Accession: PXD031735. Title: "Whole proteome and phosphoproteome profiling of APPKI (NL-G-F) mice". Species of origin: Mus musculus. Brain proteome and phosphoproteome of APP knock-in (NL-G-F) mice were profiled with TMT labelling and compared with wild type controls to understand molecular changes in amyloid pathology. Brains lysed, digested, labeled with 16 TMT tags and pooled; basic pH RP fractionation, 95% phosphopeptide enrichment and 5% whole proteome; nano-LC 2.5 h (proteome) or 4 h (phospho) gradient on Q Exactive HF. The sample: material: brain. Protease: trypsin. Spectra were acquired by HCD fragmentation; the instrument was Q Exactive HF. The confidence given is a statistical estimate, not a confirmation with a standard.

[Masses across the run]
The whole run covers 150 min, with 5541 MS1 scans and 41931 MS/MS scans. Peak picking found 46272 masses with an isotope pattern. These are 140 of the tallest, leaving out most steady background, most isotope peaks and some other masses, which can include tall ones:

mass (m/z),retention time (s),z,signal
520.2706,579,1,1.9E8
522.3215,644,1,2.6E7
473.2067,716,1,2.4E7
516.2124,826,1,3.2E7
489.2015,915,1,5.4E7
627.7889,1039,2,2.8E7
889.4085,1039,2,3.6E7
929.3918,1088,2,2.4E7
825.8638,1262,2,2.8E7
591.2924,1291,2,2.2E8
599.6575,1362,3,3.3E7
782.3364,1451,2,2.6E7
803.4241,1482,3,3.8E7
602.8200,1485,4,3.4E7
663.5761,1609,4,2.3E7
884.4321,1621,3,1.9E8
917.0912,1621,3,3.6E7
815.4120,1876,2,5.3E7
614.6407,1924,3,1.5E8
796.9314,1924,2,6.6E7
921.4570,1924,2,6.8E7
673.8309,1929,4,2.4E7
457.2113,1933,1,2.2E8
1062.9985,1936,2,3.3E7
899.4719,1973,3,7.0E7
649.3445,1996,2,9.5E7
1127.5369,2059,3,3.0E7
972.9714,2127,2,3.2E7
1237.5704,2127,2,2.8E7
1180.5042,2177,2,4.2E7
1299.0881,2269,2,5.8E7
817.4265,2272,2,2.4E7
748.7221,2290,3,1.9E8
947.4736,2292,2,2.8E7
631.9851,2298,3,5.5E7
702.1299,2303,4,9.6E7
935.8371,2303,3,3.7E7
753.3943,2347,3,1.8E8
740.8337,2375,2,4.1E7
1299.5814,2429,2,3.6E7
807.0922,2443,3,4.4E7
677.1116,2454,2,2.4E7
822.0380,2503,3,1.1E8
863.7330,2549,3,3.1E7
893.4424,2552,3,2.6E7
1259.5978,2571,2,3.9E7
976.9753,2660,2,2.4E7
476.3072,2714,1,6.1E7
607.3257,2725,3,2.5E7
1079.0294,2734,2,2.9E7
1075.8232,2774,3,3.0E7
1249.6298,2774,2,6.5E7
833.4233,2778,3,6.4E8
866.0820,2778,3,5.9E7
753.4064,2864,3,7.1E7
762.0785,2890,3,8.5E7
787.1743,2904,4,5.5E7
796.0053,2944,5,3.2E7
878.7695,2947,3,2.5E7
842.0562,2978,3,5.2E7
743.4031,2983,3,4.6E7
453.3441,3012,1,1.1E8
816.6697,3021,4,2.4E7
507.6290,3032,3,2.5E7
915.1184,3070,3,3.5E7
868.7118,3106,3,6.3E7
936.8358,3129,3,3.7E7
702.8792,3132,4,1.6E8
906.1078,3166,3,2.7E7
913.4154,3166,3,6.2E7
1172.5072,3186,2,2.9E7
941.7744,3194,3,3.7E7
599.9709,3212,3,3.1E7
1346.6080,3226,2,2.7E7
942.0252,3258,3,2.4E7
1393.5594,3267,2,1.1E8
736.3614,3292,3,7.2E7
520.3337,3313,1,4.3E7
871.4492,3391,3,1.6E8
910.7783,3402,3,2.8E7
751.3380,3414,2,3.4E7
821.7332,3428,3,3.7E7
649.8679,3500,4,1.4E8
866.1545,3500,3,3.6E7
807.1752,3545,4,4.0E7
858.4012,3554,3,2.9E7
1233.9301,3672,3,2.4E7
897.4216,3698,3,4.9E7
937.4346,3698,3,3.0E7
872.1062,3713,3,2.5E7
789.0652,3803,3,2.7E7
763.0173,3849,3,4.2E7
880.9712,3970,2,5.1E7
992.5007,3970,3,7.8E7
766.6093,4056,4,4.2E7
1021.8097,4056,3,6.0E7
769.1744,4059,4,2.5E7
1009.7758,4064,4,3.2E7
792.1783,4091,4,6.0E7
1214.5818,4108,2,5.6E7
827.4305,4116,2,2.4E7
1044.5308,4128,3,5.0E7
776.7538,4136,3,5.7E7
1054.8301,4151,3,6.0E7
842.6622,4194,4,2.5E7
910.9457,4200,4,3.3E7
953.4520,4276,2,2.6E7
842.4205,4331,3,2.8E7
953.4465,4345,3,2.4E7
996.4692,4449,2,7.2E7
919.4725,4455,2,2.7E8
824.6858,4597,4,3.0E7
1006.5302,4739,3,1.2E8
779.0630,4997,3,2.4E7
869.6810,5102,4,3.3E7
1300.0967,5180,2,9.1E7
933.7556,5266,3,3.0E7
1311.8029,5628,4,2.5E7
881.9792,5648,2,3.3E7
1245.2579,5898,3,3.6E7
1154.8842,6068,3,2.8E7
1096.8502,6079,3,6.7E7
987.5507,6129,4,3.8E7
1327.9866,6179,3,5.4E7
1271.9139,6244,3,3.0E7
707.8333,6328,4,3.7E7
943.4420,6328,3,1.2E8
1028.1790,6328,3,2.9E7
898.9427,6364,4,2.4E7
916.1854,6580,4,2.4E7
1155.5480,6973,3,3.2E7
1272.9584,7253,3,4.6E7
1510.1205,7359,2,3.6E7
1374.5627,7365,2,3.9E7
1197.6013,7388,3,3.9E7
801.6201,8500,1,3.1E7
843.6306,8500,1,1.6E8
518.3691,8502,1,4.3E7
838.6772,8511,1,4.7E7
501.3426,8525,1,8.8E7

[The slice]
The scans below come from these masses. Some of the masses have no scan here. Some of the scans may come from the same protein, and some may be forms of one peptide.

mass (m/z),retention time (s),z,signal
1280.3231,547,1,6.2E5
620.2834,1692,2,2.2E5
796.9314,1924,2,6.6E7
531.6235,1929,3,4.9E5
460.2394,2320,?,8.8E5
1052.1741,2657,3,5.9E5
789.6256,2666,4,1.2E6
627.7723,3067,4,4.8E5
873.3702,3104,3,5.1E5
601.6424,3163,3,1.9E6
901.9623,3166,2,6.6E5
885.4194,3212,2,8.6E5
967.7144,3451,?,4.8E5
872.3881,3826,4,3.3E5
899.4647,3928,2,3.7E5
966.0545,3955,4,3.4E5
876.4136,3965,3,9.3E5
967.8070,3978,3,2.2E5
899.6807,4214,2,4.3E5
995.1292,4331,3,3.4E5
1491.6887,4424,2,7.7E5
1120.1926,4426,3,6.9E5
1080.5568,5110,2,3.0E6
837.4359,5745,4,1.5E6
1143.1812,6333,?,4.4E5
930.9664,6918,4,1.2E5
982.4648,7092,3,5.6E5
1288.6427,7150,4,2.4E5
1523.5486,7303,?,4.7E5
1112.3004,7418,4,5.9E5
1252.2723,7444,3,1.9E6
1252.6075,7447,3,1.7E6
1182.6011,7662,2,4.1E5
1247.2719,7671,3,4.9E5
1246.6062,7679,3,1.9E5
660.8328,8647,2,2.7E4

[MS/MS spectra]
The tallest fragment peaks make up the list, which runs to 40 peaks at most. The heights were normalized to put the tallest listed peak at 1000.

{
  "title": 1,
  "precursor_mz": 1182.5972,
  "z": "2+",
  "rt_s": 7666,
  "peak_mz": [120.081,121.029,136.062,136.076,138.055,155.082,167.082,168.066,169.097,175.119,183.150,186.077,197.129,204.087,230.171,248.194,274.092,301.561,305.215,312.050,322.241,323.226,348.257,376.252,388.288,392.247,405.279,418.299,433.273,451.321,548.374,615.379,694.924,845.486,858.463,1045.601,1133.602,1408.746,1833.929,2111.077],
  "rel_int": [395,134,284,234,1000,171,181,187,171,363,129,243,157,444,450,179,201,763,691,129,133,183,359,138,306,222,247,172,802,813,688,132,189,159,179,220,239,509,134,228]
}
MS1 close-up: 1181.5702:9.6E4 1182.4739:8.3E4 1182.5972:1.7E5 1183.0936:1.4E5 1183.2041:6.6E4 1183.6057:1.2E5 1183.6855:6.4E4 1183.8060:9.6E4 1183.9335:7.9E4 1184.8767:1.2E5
Call: (tmtpro)-QIS(ph)QDFSELSTQLTGVAR - 90%
Labelled peaks: 175.119 is y1 +R, 845.486 is y8, 1045.601 is y10 +LS, 1408.746 is y13 +FSE, 433.273 is b1 +(tmtpro)-Q, 1833.929 is y17-H3PO4, 615.379 is b3-H3PO4, 858.463 is b5-H3PO4, 405.279 is a1, 1133.602 is p-H3PO4++, 120.081 is Imm-F, 305.215 is intact tag

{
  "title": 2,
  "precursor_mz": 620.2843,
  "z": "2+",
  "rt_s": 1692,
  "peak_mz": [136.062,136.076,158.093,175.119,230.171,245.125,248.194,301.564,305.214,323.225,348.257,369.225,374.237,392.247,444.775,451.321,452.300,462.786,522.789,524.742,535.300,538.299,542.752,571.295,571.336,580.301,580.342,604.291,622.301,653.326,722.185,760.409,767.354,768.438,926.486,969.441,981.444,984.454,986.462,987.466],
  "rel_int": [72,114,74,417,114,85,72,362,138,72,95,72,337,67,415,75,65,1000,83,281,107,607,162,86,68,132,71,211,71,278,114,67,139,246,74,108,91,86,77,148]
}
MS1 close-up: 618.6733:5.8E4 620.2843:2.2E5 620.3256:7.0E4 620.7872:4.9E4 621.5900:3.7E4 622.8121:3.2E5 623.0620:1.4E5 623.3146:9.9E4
Call: (tmtpro)-S(ph)DDYLSR - 40%
Labelled peaks: 175.119 is y1 +R, 538.299 is y4 +YLS, 653.326 is y5 +D, 158.093 is y1-NH3, 245.125 is y2-NH3, 604.291 is b3-H3PO4, 767.354 is b4-H3PO4, 571.295 is p-H3PO4++, 136.076 is Imm-Y, 305.214 is intact tag

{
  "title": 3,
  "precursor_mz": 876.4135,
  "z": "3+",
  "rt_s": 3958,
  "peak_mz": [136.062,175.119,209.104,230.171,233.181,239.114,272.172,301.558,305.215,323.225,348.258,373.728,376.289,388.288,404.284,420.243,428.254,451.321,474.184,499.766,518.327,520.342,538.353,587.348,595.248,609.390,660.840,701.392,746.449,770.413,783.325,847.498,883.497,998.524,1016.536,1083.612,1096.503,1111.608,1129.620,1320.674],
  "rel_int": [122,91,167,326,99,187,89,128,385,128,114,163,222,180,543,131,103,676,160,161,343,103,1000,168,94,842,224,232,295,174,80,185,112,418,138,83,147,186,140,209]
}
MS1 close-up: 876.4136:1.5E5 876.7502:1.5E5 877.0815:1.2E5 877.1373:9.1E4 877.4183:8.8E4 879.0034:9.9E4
Call: (tmtpro)-VNS(ph)NS(ph)LDLPSSSDTHASK(tmtpro) - 80%; alternatively (tmtpro)-VNS(ph)NSLDLPS(ph)SSDTHASK(tmtpro) - 5%
Labelled peaks, assuming the first: 451.321 is y1 +K(tmtpro), 538.353 is y2 +S, 609.390 is y3 +A, 746.449 is y4 +H, 373.728 is y4++, 847.498 is y5 +T, 1320.674 is y10, 660.840 is y10++, 404.284 is b1 +(tmtpro)-V, 518.327 is b2 +N, 520.342 is y2-H2O, 587.348 is b3-H3PO4, 701.392 is b4-H3PO4, 1096.503 is b7-H3PO4, 376.289 is a1, 209.104 is int(HA), 239.114 is int(TH), 474.184 is int(PSSSD), 305.215 is intact tag

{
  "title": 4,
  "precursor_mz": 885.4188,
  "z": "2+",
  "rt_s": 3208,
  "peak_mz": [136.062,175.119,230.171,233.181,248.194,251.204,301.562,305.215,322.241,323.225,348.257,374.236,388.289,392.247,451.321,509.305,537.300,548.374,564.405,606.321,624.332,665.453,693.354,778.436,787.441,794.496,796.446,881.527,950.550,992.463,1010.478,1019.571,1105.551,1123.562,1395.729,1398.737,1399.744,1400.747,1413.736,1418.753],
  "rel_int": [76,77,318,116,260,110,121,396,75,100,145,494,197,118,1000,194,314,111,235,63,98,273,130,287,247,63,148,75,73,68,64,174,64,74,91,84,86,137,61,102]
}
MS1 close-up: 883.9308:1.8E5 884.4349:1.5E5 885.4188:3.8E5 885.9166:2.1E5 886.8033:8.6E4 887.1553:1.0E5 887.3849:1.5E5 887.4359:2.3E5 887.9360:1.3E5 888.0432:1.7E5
Call: (tmtpro)-SYS(ph)S(ph)SETLK(tmtpro) - 50%; alternatively (tmtpro)-S(ph)YSS(ph)SETLK(tmtpro) - 45%
Labelled peaks, assuming the first: 451.321 is y1 +K(tmtpro), 564.405 is y2 +L, 665.453 is y3 +T, 794.496 is y4 +E, 881.527 is y5 +S, 392.247 is b1 +(tmtpro)-S, 950.550 is y6-H3PO4, 537.300 is b2-H2O, 624.332 is b3-H3PO4, 305.215 is intact tag

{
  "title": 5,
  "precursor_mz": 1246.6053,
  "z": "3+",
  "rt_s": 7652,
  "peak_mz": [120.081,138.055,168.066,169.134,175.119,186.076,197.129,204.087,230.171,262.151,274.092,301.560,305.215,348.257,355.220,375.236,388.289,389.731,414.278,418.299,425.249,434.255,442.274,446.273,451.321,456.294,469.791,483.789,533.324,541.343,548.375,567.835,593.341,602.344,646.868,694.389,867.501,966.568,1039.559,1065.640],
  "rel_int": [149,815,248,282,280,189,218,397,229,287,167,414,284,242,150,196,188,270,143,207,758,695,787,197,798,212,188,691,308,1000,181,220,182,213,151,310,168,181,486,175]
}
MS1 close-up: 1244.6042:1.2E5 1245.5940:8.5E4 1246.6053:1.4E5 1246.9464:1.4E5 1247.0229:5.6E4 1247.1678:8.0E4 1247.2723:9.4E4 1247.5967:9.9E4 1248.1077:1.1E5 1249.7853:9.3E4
Call: (tmtpro)-HVPASAVVS(ph)SAMNSAPVLGTSPSS(ph)PTFTFALSR - 40%; alternatively (tmtpro)-HVPASAVVS(ph)SAMNSAPVLGTS(ph)PSSPTFTFALSR - 10%; alternatively (tmtpro)-HVPASAVVSS(ph)AMNSAPVLGTSPSS(ph)PTFTFALSR - 10%; alternatively (tmtpro)-HVPASAVVS(ph)SAMNSAPVLGTSPS(ph)SPTFTFALSR - 5%
Labelled peaks, assuming the first: 175.119 is y1 +R, 262.151 is y2 +S, 375.236 is y3 +L, 446.273 is y4 +A, 593.341 is y5 +F, 694.389 is y6 +T, 1039.559 is y9 +PTF, 442.274 is b1 +(tmtpro)-H, 541.343 is b2 +V, 355.220 is b4++ +PA, 867.501 is b6 +SA, 434.255 is b6++, 966.568 is b7 +V, 483.789 is b7++, 1065.640 is b8 +V, 533.324 is b8++, 389.731 is b5-H2O++, 425.249 is b6-H2O++, 567.835 is b9-H3PO4++, 646.868 is b11-H3PO4++, 414.278 is a1, 169.134 is int(VP-CO), 197.129 is int(VP), 120.081 is Imm-F, 305.215 is intact tag

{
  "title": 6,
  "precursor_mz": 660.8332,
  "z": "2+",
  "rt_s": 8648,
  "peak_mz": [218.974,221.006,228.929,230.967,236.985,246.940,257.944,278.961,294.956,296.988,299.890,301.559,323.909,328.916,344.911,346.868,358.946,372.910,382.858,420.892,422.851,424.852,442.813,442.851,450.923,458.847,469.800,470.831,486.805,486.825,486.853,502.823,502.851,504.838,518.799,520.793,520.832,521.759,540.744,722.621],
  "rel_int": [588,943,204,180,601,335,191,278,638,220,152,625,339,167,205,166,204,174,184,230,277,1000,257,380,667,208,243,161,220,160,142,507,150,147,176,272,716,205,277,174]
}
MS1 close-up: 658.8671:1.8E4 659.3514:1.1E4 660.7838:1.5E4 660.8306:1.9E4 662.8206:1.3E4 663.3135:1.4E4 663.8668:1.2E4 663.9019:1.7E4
Call: unknown

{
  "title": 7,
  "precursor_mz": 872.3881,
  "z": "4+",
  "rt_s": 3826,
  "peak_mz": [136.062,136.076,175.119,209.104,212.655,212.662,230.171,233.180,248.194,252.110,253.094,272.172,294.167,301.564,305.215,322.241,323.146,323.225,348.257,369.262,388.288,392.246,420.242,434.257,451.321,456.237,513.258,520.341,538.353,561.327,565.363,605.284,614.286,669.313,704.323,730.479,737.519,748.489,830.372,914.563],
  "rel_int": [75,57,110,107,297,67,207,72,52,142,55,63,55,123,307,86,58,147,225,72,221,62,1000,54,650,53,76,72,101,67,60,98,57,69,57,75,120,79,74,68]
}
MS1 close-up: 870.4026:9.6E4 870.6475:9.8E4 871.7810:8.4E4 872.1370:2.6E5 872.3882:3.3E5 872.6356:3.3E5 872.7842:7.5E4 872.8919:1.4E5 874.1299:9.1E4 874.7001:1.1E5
Call: unidentified

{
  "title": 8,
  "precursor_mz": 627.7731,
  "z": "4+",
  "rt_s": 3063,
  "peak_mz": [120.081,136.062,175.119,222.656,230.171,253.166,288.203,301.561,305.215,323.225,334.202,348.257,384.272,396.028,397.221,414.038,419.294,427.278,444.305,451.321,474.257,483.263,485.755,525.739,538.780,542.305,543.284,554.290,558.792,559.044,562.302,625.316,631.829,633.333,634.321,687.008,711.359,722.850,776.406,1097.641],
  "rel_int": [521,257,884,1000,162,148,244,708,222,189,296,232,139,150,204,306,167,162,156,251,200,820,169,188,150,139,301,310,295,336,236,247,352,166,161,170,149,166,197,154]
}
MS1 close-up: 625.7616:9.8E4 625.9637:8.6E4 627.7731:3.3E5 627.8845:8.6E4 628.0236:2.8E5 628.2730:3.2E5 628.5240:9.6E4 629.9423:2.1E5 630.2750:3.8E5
Call: (tmtpro)-RHS(ph)TS(ph)DLS(ph)DATFSDIRR - 25%; alternatively (tmtpro)-RHS(ph)T(ph)SDLS(ph)DATFSDIRR - 20%; alternatively (tmtpro)-RHS(ph)TS(ph)DLSDAT(ph)FSDIRR - 15%; alternatively (tmtpro)-RHS(ph)T(ph)SDLSDAT(ph)FSDIRR - 10%
Labelled peaks, assuming the first: 175.119 is y1 +R, 444.305 is y3 +IR, 222.656 is y3++, 397.221 is y6++ +FSD, 483.263 is y8++ +AT, 427.278 is y3-NH3, 542.305 is y4-NH3, 776.406 is y6-NH3, 474.257 is y8-H2O++, 631.829 is y11-H3PO4++, 334.202 is b3-H3PO4++, 525.739 is b6-H3PO4++, 120.081 is Imm-F, 305.215 is intact tag

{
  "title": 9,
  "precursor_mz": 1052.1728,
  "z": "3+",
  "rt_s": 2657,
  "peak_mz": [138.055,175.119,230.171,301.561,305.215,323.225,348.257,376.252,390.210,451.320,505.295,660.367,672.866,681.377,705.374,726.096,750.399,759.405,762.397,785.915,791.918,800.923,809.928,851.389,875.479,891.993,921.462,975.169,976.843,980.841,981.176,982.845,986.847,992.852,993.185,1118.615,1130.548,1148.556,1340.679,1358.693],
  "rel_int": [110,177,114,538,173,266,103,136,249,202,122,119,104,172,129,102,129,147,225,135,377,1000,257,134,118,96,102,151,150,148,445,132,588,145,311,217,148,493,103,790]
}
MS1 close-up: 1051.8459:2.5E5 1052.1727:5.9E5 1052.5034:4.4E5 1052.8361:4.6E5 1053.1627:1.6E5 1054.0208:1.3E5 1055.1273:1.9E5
Call: (tmtpro)-LREQGTESRSS(ph)T(ph)PLPTVSSSAENTR - 65%; alternatively (tmtpro)-LREQGTESRS(ph)ST(ph)PLPTVSSSAENTR - 15%
Labelled peaks, assuming the first: 175.119 is y1 +R, 390.210 is y3 +NT, 851.389 is y8, 1148.556 is y11 +PTV, 1358.693 is y13 +PL, 1118.615 is b7, 681.377 is b9++ +SR, 1130.548 is y11-H2O, 1340.679 is y13-H2O, 672.866 is b9-NH3++, 759.405 is b11-H3PO4++, 305.215 is intact tag

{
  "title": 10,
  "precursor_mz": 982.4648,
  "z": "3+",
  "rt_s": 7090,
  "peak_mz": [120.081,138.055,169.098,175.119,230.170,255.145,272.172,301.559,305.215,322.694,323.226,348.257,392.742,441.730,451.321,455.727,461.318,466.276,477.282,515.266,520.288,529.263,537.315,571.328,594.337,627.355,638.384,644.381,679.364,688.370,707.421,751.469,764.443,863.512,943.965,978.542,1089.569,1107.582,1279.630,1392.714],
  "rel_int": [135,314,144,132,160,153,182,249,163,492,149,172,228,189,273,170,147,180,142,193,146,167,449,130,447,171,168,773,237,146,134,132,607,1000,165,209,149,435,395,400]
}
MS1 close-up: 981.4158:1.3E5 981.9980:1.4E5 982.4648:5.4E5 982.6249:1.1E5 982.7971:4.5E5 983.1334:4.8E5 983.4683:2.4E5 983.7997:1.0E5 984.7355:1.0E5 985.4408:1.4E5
Call: (tmtpro)-RNS(ph)PAFLS(ph)TDLGDEDVGLGPPAPR - 70%; alternatively (tmtpro)-RNS(ph)PAFLST(ph)DLGDEDVGLGPPAPR - 30%
Labelled peaks, assuming the first: 175.119 is y1 +R, 272.172 is y2 +P, 537.315 is y5 +PPA, 594.337 is y6 +G, 707.421 is y7 +L, 764.443 is y8 +G, 863.512 is y9 +V, 978.542 is y10 +D, 1107.582 is y11 +E, 1279.630 is y13 +GD, 1392.714 is y14 +L, 461.318 is b1 +(tmtpro)-R, 455.727 is b5++, 529.263 is b6++ +F, 255.145 is y2-NH3, 520.288 is y5-NH3, 1089.569 is y11-H2O, 644.381 is b3-H3PO4, 322.694 is b3-H3PO4++, 169.098 is int(PA), 120.081 is Imm-F, 305.215 is intact tag

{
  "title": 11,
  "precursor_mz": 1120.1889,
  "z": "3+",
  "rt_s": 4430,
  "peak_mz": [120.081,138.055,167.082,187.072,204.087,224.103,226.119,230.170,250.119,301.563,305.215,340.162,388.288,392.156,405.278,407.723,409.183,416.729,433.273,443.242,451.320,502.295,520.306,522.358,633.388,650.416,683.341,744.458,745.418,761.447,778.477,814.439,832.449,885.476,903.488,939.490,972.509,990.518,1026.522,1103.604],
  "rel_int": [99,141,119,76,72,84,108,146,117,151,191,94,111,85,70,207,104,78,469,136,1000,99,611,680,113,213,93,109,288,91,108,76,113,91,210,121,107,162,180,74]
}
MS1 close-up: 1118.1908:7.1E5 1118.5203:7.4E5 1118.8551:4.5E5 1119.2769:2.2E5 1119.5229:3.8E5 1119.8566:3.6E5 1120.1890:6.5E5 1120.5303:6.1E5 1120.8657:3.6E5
Call: [+304.2071]-QSPQSASLTFGEGTES[+79.9663]PGGQSC[+58.0055]QQAK[+304.2071] picked at isotope +2 - 45%; alternatively [+304.2071]-QSPQSASLT[+79.9663]FGEGTESPGGQSC[+58.0055]QQAK[+304.2071] picked at isotope +2 - 20%; alternatively [+304.2071]-QSPQSASLTFGEGTES[+79.9663]PGGQ[+0.9840]SC[+58.0055]QQAK[+304.2071] picked at isotope +1 - 10%; alternatively [+304.2071]-QSPQSASLTFGEGT[+79.9663]ESPGGQSC[+58.0055]QQAK[+304.2071] picked at isotope +2 - 10%
Labelled peaks, assuming the first: 451.320 is y1 +K[+304.2071], 522.358 is y2 +A, 650.416 is y3 +Q, 778.477 is y4 +Q, 939.490 is y5 +C[+58.0055], 1026.522 is y6 +S, 683.341 is y10++, 433.273 is b1 +[+304.2071]-Q, 520.306 is b2 +S, 745.418 is b4 +PQ, 832.449 is b5 +S, 903.488 is b6 +A, 990.518 is b7 +S, 1103.604 is b8 +L, 633.388 is y3-NH3, 761.447 is y4-NH3, 502.295 is b2-H2O, 814.439 is b5-H2O, 885.476 is b6-H2O, 972.509 is b7-H2O, 405.278 is a1, 187.072 is int(GE), 226.119 is int(PQ), 340.162 is int(PGGQ), 120.081 is Imm-F, 305.215 is intact tag

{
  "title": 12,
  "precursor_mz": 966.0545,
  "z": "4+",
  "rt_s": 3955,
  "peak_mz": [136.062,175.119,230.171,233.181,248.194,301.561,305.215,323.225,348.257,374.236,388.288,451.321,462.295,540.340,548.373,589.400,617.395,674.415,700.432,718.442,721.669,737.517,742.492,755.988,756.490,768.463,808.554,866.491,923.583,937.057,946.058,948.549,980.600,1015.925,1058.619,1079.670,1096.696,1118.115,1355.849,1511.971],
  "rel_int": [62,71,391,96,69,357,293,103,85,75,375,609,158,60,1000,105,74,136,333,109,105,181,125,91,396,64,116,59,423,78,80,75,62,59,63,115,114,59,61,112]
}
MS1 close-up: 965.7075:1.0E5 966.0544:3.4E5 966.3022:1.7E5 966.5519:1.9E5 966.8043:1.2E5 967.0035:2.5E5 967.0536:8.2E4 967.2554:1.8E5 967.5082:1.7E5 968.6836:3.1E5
Call: (tmtpro)-K(tmtpro)ADGVK(tmtpro)PQTNSTK(tmtpro)NSSAITS(ph)PK(tmtpro) picked at isotope +1 - 85%
Labelled peaks: 451.321 is y1 +K(tmtpro), 548.373 is y2 +P, 737.517 is b1 +(tmtpro)-K(tmtpro), 808.554 is b2 +A, 923.583 is b3 +D, 462.295 is b3++, 980.600 is b4 +G, 1079.670 is b5 +V, 540.340 is b5++, 1511.971 is b6 +K(tmtpro), 756.490 is b6++, 617.395 is y3-H3PO4, 718.442 is y4-H3PO4, 589.400 is int(GVK(tmtpro)), 305.215 is intact tag

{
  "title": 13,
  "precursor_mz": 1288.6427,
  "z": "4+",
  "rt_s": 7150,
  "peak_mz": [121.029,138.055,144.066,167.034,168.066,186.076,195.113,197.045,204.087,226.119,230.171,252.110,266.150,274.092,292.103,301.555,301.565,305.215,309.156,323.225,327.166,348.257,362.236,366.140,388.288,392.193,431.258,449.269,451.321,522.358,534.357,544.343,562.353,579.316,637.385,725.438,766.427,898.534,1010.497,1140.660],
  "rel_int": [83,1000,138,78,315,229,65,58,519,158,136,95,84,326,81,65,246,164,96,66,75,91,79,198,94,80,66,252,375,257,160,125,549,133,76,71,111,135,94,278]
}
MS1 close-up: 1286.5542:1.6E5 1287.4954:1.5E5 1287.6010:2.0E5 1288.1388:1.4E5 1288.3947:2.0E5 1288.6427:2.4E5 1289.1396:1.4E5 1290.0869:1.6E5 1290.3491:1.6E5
Call: not identified

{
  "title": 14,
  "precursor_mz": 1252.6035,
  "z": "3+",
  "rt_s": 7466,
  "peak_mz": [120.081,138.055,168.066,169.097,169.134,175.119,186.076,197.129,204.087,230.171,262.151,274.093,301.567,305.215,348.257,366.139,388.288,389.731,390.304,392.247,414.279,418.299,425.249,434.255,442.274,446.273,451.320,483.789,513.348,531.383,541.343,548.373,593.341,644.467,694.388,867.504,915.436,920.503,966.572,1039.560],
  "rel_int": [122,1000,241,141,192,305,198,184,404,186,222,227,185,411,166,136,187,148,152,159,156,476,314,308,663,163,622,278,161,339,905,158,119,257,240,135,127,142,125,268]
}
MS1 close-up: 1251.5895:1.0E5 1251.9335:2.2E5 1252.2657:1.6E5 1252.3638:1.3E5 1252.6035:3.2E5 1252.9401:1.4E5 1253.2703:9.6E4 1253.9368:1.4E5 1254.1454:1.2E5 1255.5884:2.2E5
Call: (tmtpro)-HVPASAVVSSAM(ox)NSAPVLGTS(ph)PSS(ph)PTFTFALSR picked at isotope +2 - 15%; alternatively (tmtpro)-HVPASAVVSS(ph)AM(ox)NSAPVLGTSPSS(ph)PTFTFALSR picked at isotope +2 - 10%; alternatively (tmtpro)-HVPASAVVS(ph)SAM(ox)NSAPVLGTSPSS(ph)PTFTFALSR picked at isotope +2 - 10%; alternatively (tmtpro)-HVPASAVVSSAM(ox)NS(ph)APVLGTSPSS(ph)PTFTFALSR picked at isotope +2 - 10%
Labelled peaks, assuming the first: 175.119 is y1 +R, 262.151 is y2 +S, 446.273 is y4 +AL, 593.341 is y5 +F, 694.388 is y6 +T, 1039.560 is y9 +PTF, 442.274 is b1 +(tmtpro)-H, 541.343 is b2 +V, 867.504 is b6, 434.255 is b6++, 966.572 is b7 +V, 483.789 is b7++, 389.731 is b5-H2O++, 425.249 is b6-H2O++, 414.279 is a1, 513.348 is a2, 169.097 is int(PA), 169.134 is int(VP-CO), 197.129 is int(VP), 120.081 is Imm-F, 305.215 is intact tag

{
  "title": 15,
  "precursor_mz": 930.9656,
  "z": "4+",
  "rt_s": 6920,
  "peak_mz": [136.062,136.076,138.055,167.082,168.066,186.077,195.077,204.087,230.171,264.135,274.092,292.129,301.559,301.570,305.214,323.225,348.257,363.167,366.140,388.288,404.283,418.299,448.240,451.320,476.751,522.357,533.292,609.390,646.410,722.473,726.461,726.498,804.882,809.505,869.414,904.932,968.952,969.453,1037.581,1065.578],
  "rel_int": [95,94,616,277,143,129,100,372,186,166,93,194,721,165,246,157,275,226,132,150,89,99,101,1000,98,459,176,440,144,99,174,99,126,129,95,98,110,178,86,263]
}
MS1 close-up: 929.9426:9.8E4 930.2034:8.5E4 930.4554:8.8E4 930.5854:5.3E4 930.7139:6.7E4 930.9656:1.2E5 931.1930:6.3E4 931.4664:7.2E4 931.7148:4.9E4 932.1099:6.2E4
Call: (tmtpro)-HSHTAGGLPESDDQAELPS(ph)PPALSMSLSAK(tmtpro) picked at isotope +2 - 60%; alternatively (tmtpro)-HSHTAGGLPESDDQAELPSPPALS(ph)MSLSAK(tmtpro) picked at isotope +2 - 25%
Labelled peaks, assuming the first: 451.320 is y1 +K(tmtpro), 522.357 is y2 +A, 609.390 is y3 +S, 722.473 is y4 +L, 809.505 is y5 +S, 448.240 is b6++, 476.751 is b7++ +G, 1065.578 is b8 +L, 533.292 is b8++, 804.882 is b13++, 968.952 is b16++ +QAE, 1037.581 is a8, 305.214 is intact tag, 969.453 is b16++ iso1

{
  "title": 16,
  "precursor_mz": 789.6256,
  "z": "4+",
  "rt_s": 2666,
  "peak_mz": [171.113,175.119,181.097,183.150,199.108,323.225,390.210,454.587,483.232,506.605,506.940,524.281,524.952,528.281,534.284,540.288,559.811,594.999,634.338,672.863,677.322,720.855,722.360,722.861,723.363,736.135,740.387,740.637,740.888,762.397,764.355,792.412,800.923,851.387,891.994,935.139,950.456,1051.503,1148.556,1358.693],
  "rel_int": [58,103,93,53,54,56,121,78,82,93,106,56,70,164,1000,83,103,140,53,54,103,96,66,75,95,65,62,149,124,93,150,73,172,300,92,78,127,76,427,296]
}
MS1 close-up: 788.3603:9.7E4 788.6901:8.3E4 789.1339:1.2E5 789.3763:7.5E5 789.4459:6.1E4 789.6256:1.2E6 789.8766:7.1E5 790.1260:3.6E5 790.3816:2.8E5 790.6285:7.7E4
Call: (tmtpro)-LREQGTESRS(ph)ST(ph)PLPTVSSSAENTR picked at isotope +1 - 25%; alternatively (tmtpro)-LREQGTESRSS(ph)T(ph)PLPTVSSSAENTR picked at isotope +1 - 25%; alternatively (tmtpro)-LREQGTES(ph)RSST(ph)PLPTVSSSAENTR picked at isotope +1 - 20%; alternatively (tmtpro)-LREQGTESRS(ph)S(ph)TPLPTVSSSAENTR picked at isotope +1 - 5%
Labelled peaks, assuming the first: 175.119 is y1 +R, 390.210 is y3 +NT, 677.322 is y6 +SAE, 764.355 is y7 +S, 851.387 is y8 +S, 950.456 is y9 +V, 1051.503 is y10 +T, 1148.556 is y11 +P, 1358.693 is y13 +PL, 559.811 is b7++, 454.587 is b9+++ +SR, 672.863 is b9-NH3++

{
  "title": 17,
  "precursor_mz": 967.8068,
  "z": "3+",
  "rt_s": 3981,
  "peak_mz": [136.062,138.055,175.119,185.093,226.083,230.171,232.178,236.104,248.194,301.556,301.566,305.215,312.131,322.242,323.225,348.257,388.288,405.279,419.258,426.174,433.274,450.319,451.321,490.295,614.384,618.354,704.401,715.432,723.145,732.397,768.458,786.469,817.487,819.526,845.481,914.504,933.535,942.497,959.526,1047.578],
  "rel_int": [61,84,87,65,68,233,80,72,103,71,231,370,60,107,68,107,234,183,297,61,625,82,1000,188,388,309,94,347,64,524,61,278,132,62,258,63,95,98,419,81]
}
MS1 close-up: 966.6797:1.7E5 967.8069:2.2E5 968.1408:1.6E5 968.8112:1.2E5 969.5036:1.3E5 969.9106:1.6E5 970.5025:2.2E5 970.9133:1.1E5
Call: (tmtpro)-NAQNINPS(ph)SSQNSQNFATYK(tmtpro) - 30%; alternatively (tmtpro)-NAQNINPSS(ph)SQNSQNFATYK(tmtpro) - 25%; alternatively (tmtpro)-NAQNINPSSS(ph)QNSQNFATYK(tmtpro) - 20%; alternatively (tmtpro)-NAQNINPSSSQNS(ph)QNFATYK(tmtpro) - 20%
Labelled peaks, assuming the first: 451.321 is y1 +K(tmtpro), 614.384 is y2 +Y, 715.432 is y3 +T, 786.469 is y4 +A, 933.535 is y5 +F, 1047.578 is y6 +N, 419.258 is b1 +(tmtpro)-N, 490.295 is b2 +A, 618.354 is b3 +Q, 732.397 is b4 +N, 845.481 is b5 +I, 959.526 is b6 +N, 768.458 is y4-H2O, 942.497 is b6-NH3, 704.401 is a4, 817.487 is a5, 305.215 is intact tag

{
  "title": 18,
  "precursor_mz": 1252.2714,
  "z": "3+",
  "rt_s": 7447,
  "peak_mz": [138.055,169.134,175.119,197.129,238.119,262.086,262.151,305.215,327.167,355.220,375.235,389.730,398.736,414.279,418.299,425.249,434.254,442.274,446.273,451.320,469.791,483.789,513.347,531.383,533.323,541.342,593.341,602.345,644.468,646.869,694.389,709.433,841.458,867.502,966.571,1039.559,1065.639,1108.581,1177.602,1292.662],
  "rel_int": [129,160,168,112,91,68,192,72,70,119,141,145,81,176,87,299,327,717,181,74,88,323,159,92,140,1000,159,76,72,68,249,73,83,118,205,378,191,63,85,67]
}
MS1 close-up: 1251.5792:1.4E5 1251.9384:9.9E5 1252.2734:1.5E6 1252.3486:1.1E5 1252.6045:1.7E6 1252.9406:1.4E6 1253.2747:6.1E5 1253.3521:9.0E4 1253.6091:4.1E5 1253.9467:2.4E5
Call: (tmtpro)-HVPASAVVSS(ph)AM(ox)NSAPVLGTSPSS(ph)PTFTFALSR picked at isotope +1 - 45%; alternatively (tmtpro)-HVPASAVVS(ph)SAM(ox)NSAPVLGTSPSS(ph)PTFTFALSR picked at isotope +1 - 25%; alternatively (tmtpro)-HVPASAVVSSAM(ox)NSAPVLGTS(ph)PSS(ph)PTFTFALSR picked at isotope +1 - 15%; alternatively (tmtpro)-HVPASAVVSSAM(ox)NS(ph)APVLGTSPSS(ph)PTFTFALSR picked at isotope +1 - 5%
Labelled peaks, assuming the first: 175.119 is y1 +R, 262.151 is y2 +S, 375.235 is y3 +L, 446.273 is y4 +A, 593.341 is y5 +F, 694.389 is y6 +T, 841.458 is y7 +F, 1039.559 is y9 +PT, 442.274 is b1 +(tmtpro)-H, 541.342 is b2 +V, 709.433 is b4 +PA, 355.220 is b4++, 398.736 is b5++ +S, 867.502 is b6 +A, 434.254 is b6++, 966.571 is b7 +V, 483.789 is b7++, 1065.639 is b8 +V, 533.323 is b8++, 1108.581 is y10-H3PO4, 1292.662 is y12-H3PO4, 389.730 is b5-H2O++, 425.249 is b6-H2O++, 646.869 is b11-H3PO4++, 414.279 is a1, 513.347 is a2, 169.134 is int(VP-CO), 197.129 is int(VP), 262.086 is int(M(ox)N), 327.167 is int(PASA), 305.215 is intact tag

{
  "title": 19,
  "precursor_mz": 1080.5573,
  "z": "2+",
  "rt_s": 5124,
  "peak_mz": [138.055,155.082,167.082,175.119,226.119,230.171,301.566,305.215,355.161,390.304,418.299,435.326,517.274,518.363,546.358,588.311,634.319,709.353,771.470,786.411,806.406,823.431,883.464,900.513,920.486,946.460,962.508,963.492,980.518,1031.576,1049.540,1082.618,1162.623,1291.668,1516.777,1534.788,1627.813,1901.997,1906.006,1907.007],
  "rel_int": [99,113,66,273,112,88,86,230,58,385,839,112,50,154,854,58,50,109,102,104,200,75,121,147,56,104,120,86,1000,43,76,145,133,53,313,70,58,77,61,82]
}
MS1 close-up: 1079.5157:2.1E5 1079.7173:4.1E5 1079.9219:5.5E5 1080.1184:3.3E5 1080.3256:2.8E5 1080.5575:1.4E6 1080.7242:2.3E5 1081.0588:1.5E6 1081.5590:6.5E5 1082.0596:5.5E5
Call: (tmtpro)-LQPQEIS(ph)PPPTANLDR - 99%
Labelled peaks: 175.119 is y1 +R, 517.274 is y4 +NLD, 588.311 is y5 +A, 786.411 is y7 +PT, 883.464 is y8 +P, 980.518 is y9 +P, 418.299 is b1 +(tmtpro)-L, 546.358 is b2 +Q, 771.470 is b4 +PQ, 900.513 is b5 +E, 962.508 is y9-H2O, 963.492 is y9-NH3, 1049.540 is y10-H3PO4, 1162.623 is y11-H3PO4, 1291.668 is y12-H3PO4, 1516.777 is y14-H3PO4, 1082.618 is b7-H3PO4, 390.304 is a1, 518.363 is a2, 1031.576 is p-H3PO4++, 226.119 is int(QP), 355.161 is int(PQE), 305.215 is intact tag

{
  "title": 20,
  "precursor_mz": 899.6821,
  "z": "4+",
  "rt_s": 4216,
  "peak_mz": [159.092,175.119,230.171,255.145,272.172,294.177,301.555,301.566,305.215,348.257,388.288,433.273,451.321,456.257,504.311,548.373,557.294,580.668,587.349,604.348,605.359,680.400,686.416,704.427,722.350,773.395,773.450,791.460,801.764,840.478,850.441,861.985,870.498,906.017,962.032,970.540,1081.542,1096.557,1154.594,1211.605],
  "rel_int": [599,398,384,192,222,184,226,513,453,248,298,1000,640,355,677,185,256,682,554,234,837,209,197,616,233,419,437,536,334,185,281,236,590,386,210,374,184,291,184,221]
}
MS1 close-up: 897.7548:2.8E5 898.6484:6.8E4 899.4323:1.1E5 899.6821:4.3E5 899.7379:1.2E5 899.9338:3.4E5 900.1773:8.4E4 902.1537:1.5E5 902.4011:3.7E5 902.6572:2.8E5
Call: (tmtpro)-QATVSWDS(ph)GGS(ph)DEAPPK(tmtpro)PSRPGYPSPR picked at isotope +1 - 85%; alternatively (tmtpro)-QATVS(ph)WDS(ph)GGSDEAPPK(tmtpro)PSRPGYPSPR picked at isotope +1 - 5%
Labelled peaks, assuming the first: 175.119 is y1 +R, 272.172 is y2 +P, 456.257 is y4 +PS, 773.395 is y7 +PGY, 557.294 is y10++ +PSR, 773.450 is y11++ +K(tmtpro), 870.498 is y13++ +PP, 580.668 is y13+++, 906.017 is y14++ +A, 604.348 is y14+++, 970.540 is y15++ +E, 433.273 is b1 +(tmtpro)-Q, 504.311 is b2 +A, 605.359 is b3 +T, 704.427 is b4 +V, 791.460 is b5 +S, 255.145 is y2-NH3, 1096.557 is y10-NH3, 861.985 is y13-NH3++, 962.032 is y15-NH3++, 587.349 is b3-H2O, 686.416 is b4-H2O, 159.092 is Imm-W, 305.215 is intact tag

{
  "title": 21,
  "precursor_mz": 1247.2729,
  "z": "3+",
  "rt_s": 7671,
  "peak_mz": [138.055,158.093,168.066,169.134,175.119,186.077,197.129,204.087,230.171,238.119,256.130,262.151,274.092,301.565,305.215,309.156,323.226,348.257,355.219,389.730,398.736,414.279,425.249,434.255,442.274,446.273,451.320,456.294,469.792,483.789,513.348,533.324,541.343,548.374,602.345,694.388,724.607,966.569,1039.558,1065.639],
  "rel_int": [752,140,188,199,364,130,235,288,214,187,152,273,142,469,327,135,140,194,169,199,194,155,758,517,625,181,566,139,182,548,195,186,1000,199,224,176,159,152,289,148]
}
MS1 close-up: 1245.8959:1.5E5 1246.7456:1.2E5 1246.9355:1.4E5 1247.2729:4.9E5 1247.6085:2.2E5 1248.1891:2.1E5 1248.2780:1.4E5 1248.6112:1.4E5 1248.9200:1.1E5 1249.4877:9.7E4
Call: (tmtpro)-HVPASAVVSSAMNSAPVLGTS(ph)PSS(ph)PTFTFALSR picked at isotope +2 - 15%; alternatively (tmtpro)-HVPASAVVSS(ph)AMNSAPVLGTSPSS(ph)PTFTFALSR picked at isotope +2 - 10%; alternatively (tmtpro)-HVPASAVVSSAMNS(ph)APVLGTSPSS(ph)PTFTFALSR picked at isotope +2 - 10%; alternatively (tmtpro)-HVPASAVVSSAMNSAPVLGTSPS(ph)S(ph)PTFTFALSR picked at isotope +2 - 5%
Labelled peaks, assuming the first: 175.119 is y1 +R, 262.151 is y2 +S, 446.273 is y4 +AL, 694.388 is y6 +TF, 1039.558 is y9 +PTF, 442.274 is b1 +(tmtpro)-H, 541.343 is b2 +V, 355.219 is b4++ +PA, 398.736 is b5++ +S, 434.255 is b6++ +A, 966.569 is b7 +V, 483.789 is b7++, 1065.639 is b8 +V, 533.324 is b8++, 158.093 is y1-NH3, 389.730 is b5-H2O++, 425.249 is b6-H2O++, 414.279 is a1, 513.348 is a2, 169.134 is int(VP-CO), 197.129 is int(VP), 238.119 is int(PAS-H2O), 256.130 is int(PAS), 305.215 is intact tag

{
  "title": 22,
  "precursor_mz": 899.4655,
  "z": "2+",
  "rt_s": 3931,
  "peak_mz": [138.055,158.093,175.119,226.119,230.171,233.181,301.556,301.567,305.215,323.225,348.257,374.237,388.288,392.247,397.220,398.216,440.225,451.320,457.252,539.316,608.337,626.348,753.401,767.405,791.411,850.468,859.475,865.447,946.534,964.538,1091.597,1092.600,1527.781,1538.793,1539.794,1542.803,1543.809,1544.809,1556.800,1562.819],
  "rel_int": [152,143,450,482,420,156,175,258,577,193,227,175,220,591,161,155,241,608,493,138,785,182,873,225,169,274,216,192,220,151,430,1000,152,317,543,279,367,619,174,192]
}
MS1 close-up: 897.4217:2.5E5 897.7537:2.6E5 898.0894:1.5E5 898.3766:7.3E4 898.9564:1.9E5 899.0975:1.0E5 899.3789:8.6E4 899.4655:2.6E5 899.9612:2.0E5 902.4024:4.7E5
Call: (tmtpro)-SFS(ph)PLQPGAAPQGR picked at isotope +1 - 80%
Labelled peaks: 175.119 is y1 +R, 457.252 is y4 +PQG, 753.401 is y8, 1091.597 is y11 +PLQ, 392.247 is b1 +(tmtpro)-S, 539.316 is b2 +F, 158.093 is y1-NH3, 440.225 is y4-NH3, 608.337 is b3-H3PO4, 946.534 is b6-H3PO4, 226.119 is int(PGA), 305.215 is intact tag, 1092.600 is y11 iso1

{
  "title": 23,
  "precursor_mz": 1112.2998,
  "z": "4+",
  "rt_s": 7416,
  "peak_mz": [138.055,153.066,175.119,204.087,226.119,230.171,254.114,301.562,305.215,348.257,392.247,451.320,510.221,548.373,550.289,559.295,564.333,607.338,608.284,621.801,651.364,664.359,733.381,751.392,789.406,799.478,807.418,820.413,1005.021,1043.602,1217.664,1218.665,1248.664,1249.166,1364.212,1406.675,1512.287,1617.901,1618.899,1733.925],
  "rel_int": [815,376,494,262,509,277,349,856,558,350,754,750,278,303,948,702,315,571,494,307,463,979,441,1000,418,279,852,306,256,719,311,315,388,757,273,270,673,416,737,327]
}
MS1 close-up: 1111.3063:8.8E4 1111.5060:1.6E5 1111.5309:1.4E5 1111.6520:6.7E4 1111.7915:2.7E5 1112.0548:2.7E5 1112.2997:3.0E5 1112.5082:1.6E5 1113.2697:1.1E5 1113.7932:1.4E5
Call: (tmtpro)-SSQGSS(ph)M(ox)EIDPQATEPGQLRPDDSLTVSSPFAAAIAGAVR picked at isotope +2 - 65%; alternatively (tmtpro)-SSQGSSM(ox)EIDPQAT(ph)EPGQLRPDDSLTVSSPFAAAIAGAVR picked at isotope +2 - 5%; alternatively (tmtpro)-SSQGS(ph)SM(ox)EIDPQATEPGQLRPDDSLTVSSPFAAAIAGAVR picked at isotope +2 - 5%
Labelled peaks, assuming the first: 175.119 is y1 +R, 799.478 is y9, 1043.602 is y11 +PF, 1217.664 is y13 +SS, 1617.901 is y17, 1248.664 is y25++, 392.247 is b1 +(tmtpro)-S, 607.338 is b3 +SQ, 664.359 is b4 +G, 751.392 is b5 +S, 733.381 is b5-H2O, 820.413 is b6-H3PO4, 305.215 is intact tag, 1218.665 is y13 iso1, 1249.166 is y25++ iso1, 1618.899 is y17 iso1

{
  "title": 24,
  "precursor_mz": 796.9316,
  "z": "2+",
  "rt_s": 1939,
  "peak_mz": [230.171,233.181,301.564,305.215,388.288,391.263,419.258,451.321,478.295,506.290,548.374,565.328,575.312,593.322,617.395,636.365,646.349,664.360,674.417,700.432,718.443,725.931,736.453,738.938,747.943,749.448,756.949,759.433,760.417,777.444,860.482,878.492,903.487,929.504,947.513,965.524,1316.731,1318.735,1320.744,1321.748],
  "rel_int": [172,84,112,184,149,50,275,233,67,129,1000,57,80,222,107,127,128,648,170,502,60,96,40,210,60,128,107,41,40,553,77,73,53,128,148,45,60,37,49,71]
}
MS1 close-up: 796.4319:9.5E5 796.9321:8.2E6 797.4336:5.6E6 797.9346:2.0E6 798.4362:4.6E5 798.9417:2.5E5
Call: (tmtpro)-NSSAITS(ph)PK(tmtpro) - 99%
Labelled peaks: 451.321 is y1 +K(tmtpro), 548.374 is y2 +P, 929.504 is y5 +ITS(ph), 419.258 is b1 +(tmtpro)-N, 506.290 is b2 +S, 593.322 is b3 +S, 664.360 is b4 +A, 777.444 is b5 +I, 878.492 is b6 +T, 617.395 is y3-H3PO4, 718.443 is y4-H3PO4, 575.312 is b3-H2O, 646.349 is b4-H2O, 759.433 is b5-H2O, 760.417 is b5-NH3, 860.482 is b6-H2O, 947.513 is b7-H3PO4, 391.263 is a1, 478.295 is a2, 565.328 is a3, 636.365 is a4, 749.448 is a5, 747.943 is p-H3PO4++, 305.215 is intact tag

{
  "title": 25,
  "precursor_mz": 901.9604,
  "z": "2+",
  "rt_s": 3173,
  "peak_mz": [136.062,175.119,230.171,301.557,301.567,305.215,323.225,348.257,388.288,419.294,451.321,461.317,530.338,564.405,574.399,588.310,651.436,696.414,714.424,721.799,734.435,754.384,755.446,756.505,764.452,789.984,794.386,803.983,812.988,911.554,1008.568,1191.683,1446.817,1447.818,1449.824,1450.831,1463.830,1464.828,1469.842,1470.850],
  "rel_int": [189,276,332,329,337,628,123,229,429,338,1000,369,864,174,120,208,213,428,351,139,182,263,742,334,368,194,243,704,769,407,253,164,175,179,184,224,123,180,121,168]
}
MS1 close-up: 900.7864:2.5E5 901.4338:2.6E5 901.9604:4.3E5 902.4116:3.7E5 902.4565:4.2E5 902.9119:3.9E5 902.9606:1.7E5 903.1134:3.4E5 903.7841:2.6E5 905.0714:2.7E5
Call: (tmtpro)-RS(ph)PS(ph)PYSLK(tmtpro) - 95%
Labelled peaks: 451.321 is y1 +K(tmtpro), 564.405 is y2 +L, 651.436 is y3 +S, 911.554 is y5 +PY, 588.310 is y7++ +PS(ph), 461.317 is b1 +(tmtpro)-R, 530.338 is b2-H3PO4, 794.386 is b4-H3PO4, 305.215 is intact tag

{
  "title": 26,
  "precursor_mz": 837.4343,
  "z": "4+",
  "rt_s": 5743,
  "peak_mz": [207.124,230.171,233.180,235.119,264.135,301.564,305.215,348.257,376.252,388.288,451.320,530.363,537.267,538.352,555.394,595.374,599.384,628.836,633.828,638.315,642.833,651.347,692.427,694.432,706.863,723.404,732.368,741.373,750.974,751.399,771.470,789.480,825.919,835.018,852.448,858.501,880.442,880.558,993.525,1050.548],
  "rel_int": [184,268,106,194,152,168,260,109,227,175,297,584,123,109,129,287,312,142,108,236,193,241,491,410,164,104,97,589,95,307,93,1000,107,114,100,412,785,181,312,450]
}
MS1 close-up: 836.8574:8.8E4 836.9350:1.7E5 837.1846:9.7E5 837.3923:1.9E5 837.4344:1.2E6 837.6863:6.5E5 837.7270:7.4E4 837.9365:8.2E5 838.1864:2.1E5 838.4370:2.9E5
Call: [+304.2071]-AC[+58.0055]TLELGPHQS[+79.9663]PALPK[+304.2071]S[+79.9663]PPGSK[+304.2071] picked at isotope +1 - 90%
Labelled peaks: 451.320 is y1 +K[+304.2071], 538.352 is y2 +S, 595.374 is y3 +G, 692.427 is y4 +P, 789.480 is y5 +P, 376.252 is b1 +[+304.2071]-A, 537.267 is b2 +C[+58.0055], 638.315 is b3 +T, 751.399 is b4 +L, 880.442 is b5 +E, 993.525 is b6 +L, 1050.548 is b7 +G, 642.833 is b9++ +PH, 706.863 is b10++ +Q, 771.470 is y5-H2O, 858.501 is y6-H3PO4, 694.432 is y8-H3PO4++, 750.974 is y9-H3PO4++, 835.018 is y11-H3PO4++, 633.828 is b9-H2O++, 741.373 is b11-H3PO4++, 348.257 is a1, 723.404 is a4, 852.448 is a5, 207.124 is int(PH-CO), 235.119 is int(PH), 530.363 is int(PK[+304.2071]), 305.215 is intact tag

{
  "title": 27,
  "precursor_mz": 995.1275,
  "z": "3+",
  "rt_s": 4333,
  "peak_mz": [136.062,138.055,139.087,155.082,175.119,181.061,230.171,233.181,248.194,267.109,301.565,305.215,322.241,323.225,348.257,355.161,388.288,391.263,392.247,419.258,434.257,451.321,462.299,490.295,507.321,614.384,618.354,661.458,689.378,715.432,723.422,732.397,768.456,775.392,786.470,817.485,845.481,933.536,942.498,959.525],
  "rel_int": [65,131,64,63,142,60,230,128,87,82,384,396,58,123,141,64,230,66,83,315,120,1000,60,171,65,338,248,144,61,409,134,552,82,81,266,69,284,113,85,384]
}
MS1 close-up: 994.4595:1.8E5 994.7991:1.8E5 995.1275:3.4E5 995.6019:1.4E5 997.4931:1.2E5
Call: (tmtpro)-NAQNINPS(ph)SSQNS(ph)QNFATYK(tmtpro) picked at isotope +2 - 15%; alternatively (tmtpro)-NAQNINPS(ph)S(ph)SQNSQNFATYK(tmtpro) picked at isotope +2 - 15%; alternatively (tmtpro)-NAQNINPS(ph)SS(ph)QNSQNFATYK(tmtpro) picked at isotope +2 - 10%; alternatively (tmtpro)-NAQNINPS(ph)S(ph)SQN(deam)SQNFATYK(tmtpro) picked at isotope +1 - 10%
Labelled peaks, assuming the first: 451.321 is y1 +K(tmtpro), 614.384 is y2 +Y, 715.432 is y3 +T, 786.470 is y4 +A, 933.536 is y5 +F, 419.258 is b1 +(tmtpro)-N, 490.295 is b2 +A, 618.354 is b3 +Q, 732.397 is b4 +N, 845.481 is b5 +I, 959.525 is b6 +N, 768.456 is y4-H2O, 942.498 is b6-NH3, 391.263 is a1, 462.299 is a2, 817.485 is a5, 305.215 is intact tag

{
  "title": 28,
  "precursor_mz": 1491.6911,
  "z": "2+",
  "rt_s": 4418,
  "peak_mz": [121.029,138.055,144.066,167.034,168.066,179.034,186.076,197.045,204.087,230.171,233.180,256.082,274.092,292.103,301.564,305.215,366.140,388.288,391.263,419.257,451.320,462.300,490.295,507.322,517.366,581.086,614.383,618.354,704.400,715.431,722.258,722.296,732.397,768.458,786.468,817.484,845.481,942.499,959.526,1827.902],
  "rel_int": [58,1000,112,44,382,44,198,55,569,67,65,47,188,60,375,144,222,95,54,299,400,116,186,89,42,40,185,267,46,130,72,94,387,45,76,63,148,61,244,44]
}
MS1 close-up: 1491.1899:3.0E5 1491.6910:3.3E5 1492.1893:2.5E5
Call: (tmtpro)-NAQNINPS(ph)SSQNS(ph)QNFATYK(tmtpro) picked at isotope +1 - 30%; alternatively (tmtpro)-NAQNINPSS(ph)SQNS(ph)QNFATYK(tmtpro) picked at isotope +1 - 15%; alternatively (tmtpro)-NAQNINPSSS(ph)QNS(ph)QNFATYK(tmtpro) picked at isotope +1 - 15%; alternatively (tmtpro)-NAQNINPS(ph)SS(ph)QNSQNFATYK(tmtpro) picked at isotope +1 - 15%
Labelled peaks, assuming the first: 451.320 is y1 +K(tmtpro), 614.383 is y2 +Y, 715.431 is y3 +T, 786.468 is y4 +A, 419.257 is b1 +(tmtpro)-N, 490.295 is b2 +A, 618.354 is b3 +Q, 732.397 is b4 +N, 845.481 is b5 +I, 959.526 is b6 +N, 768.458 is y4-H2O, 942.499 is b6-NH3, 391.263 is a1, 462.300 is a2, 704.400 is a4, 817.484 is a5, 305.215 is intact tag

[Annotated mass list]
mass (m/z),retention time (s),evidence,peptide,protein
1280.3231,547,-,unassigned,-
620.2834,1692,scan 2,(tmtpro)-S(ph)DDYLSR (only a guess),"Arhgap23, if the peptide is right"
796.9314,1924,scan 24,(tmtpro)-NSSAITS(ph)PK(tmtpro),Camk2b
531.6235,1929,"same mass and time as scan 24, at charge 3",(tmtpro)-NSSAITS(ph)PK(tmtpro),Camk2b
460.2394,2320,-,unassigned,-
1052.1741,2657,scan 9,(tmtpro)-LREQGTESRSS(ph)T(ph)PLPTVSSSAENTR (site uncertain),Tmpo
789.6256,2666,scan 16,(tmtpro)-LREQGTESRS(ph)ST(ph)PLPTVSSSAENTR picked at isotope +1 (only a guess),"Tmpo, if the peptide is right"
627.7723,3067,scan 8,(tmtpro)-RHS(ph)TS(ph)DLS(ph)DATFSDIRR (only a guess),"Arhgap23, if the peptide is right"
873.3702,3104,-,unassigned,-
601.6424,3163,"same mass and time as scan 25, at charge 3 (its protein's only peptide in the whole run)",(tmtpro)-RS(ph)PS(ph)PYSLK(tmtpro),Brpf3 (rests on one peptide)
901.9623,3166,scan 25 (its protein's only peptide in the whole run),(tmtpro)-RS(ph)PS(ph)PYSLK(tmtpro),Brpf3 (rests on one peptide)
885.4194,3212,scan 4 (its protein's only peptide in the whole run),(tmtpro)-SYS(ph)S(ph)SETLK(tmtpro) (site uncertain),Tenm2 (or a close relative) (rests on one peptide)
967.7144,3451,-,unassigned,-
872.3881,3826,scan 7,unassigned,-
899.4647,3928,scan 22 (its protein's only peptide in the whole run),(tmtpro)-SFS(ph)PLQPGAAPQGR picked at isotope +1 (uncertain),"Atg9a, if the peptide is right (rests on one peptide)"
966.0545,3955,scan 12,(tmtpro)-K(tmtpro)ADGVK(tmtpro)PQTNSTK(tmtpro)NSSAITS(ph)PK(tmtpro) picked at isotope +1,Camk2b
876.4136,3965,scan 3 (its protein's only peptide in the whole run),(tmtpro)-VNS(ph)NS(ph)LDLPSSSDTHASK(tmtpro) (site uncertain),Nav1 (rests on one peptide)
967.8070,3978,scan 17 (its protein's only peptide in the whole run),(tmtpro)-NAQNINPS(ph)SSQNSQNFATYK(tmtpro) (site uncertain),Gria2 (rests on one peptide)
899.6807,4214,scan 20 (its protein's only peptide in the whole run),(tmtpro)-QATVSWDS(ph)GGS(ph)DEAPPK(tmtpro)PSRPGYPSPR picked at isotope +1 (site uncertain),Ptk2 (rests on one peptide)
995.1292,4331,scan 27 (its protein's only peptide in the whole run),(tmtpro)-NAQNINPS(ph)SSQNS(ph)QNFATYK(tmtpro) picked at isotope +2 (only a guess),"Gria2, if the peptide is right (rests on one peptide)"
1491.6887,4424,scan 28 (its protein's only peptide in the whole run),(tmtpro)-NAQNINPS(ph)SSQNS(ph)QNFATYK(tmtpro) picked at isotope +1 (only a guess),"Gria2, if the peptide is right (rests on one peptide)"
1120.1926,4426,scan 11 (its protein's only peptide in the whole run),[+304.2071]-QSPQSASLTFGEGTES[+79.9663]PGGQSC[+58.0055]QQAK[+304.2071] picked at isotope +2 (modification uncertain),Farp1 (rests on one peptide)
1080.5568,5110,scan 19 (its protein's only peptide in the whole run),(tmtpro)-LQPQEIS(ph)PPPTANLDR,Ptk2 (rests on one peptide)
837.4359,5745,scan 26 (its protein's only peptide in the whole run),[+304.2071]-AC[+58.0055]TLELGPHQS[+79.9663]PALPK[+304.2071]S[+79.9663]PPGSK[+304.2071] picked at isotope +1,Farp1 (rests on one peptide)
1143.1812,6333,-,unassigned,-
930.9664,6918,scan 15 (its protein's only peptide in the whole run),(tmtpro)-HSHTAGGLPESDDQAELPS(ph)PPALSMSLSAK(tmtpro) picked at isotope +2 (site uncertain),Nav1 (rests on one peptide)
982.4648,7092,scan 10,(tmtpro)-RNS(ph)PAFLS(ph)TDLGDEDVGLGPPAPR (site uncertain),Shank2
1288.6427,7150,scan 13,unassigned,-
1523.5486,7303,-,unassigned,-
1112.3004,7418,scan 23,(tmtpro)-SSQGSS(ph)M(ox)EIDPQATEPGQLRPDDSLTVSSPFAAAIAGAVR picked at isotope +2 (uncertain),"Shank2, if the peptide is right"
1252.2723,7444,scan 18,(tmtpro)-HVPASAVVSS(ph)AM(ox)NSAPVLGTSPSS(ph)PTFTFALSR picked at isotope +1 (site uncertain),Arhgap23
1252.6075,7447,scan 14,(tmtpro)-HVPASAVVSSAM(ox)NSAPVLGTS(ph)PSS(ph)PTFTFALSR picked at isotope +2 (only a guess),"Arhgap23, if the peptide is right"
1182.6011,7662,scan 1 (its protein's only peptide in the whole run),(tmtpro)-QIS(ph)QDFSELSTQLTGVAR,Mon1a (rests on one peptide)
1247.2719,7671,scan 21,(tmtpro)-HVPASAVVSSAMNSAPVLGTS(ph)PSS(ph)PTFTFALSR picked at isotope +2 (only a guess),"Arhgap23, if the peptide is right"
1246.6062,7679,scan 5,(tmtpro)-HVPASAVVS(ph)SAMNSAPVLGTSPSS(ph)PTFTFALSR (only a guess),"Arhgap23, if the peptide is right"
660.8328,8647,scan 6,unassigned,-

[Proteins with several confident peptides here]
- Scans 3 and 15: 2 peptides of Neuron navigator 1 (Nav1, Q8CH77). These scans cover residues 806-823 and 961-990 of its 1875 residues.
- Scans 11 and 26: 2 peptides of FERM, ARHGEF and pleckstrin domain-containing protein 1 (Farp1, F8VPU2). These scans cover residues 388-413 and 417-438 of its 1048 residues.
- Scans 12 and 24: 2 peptides of Calcium/calmodulin-dependent protein kinase type II subunit beta (Camk2b, P28652). These scans cover residues 348-369 of its 542 residues.
- Scans 19 and 20: 2 peptides of Focal adhesion kinase 1 (Ptk2, P34152). These scans cover residues 698-724 and 904-919 of its 1052 residues.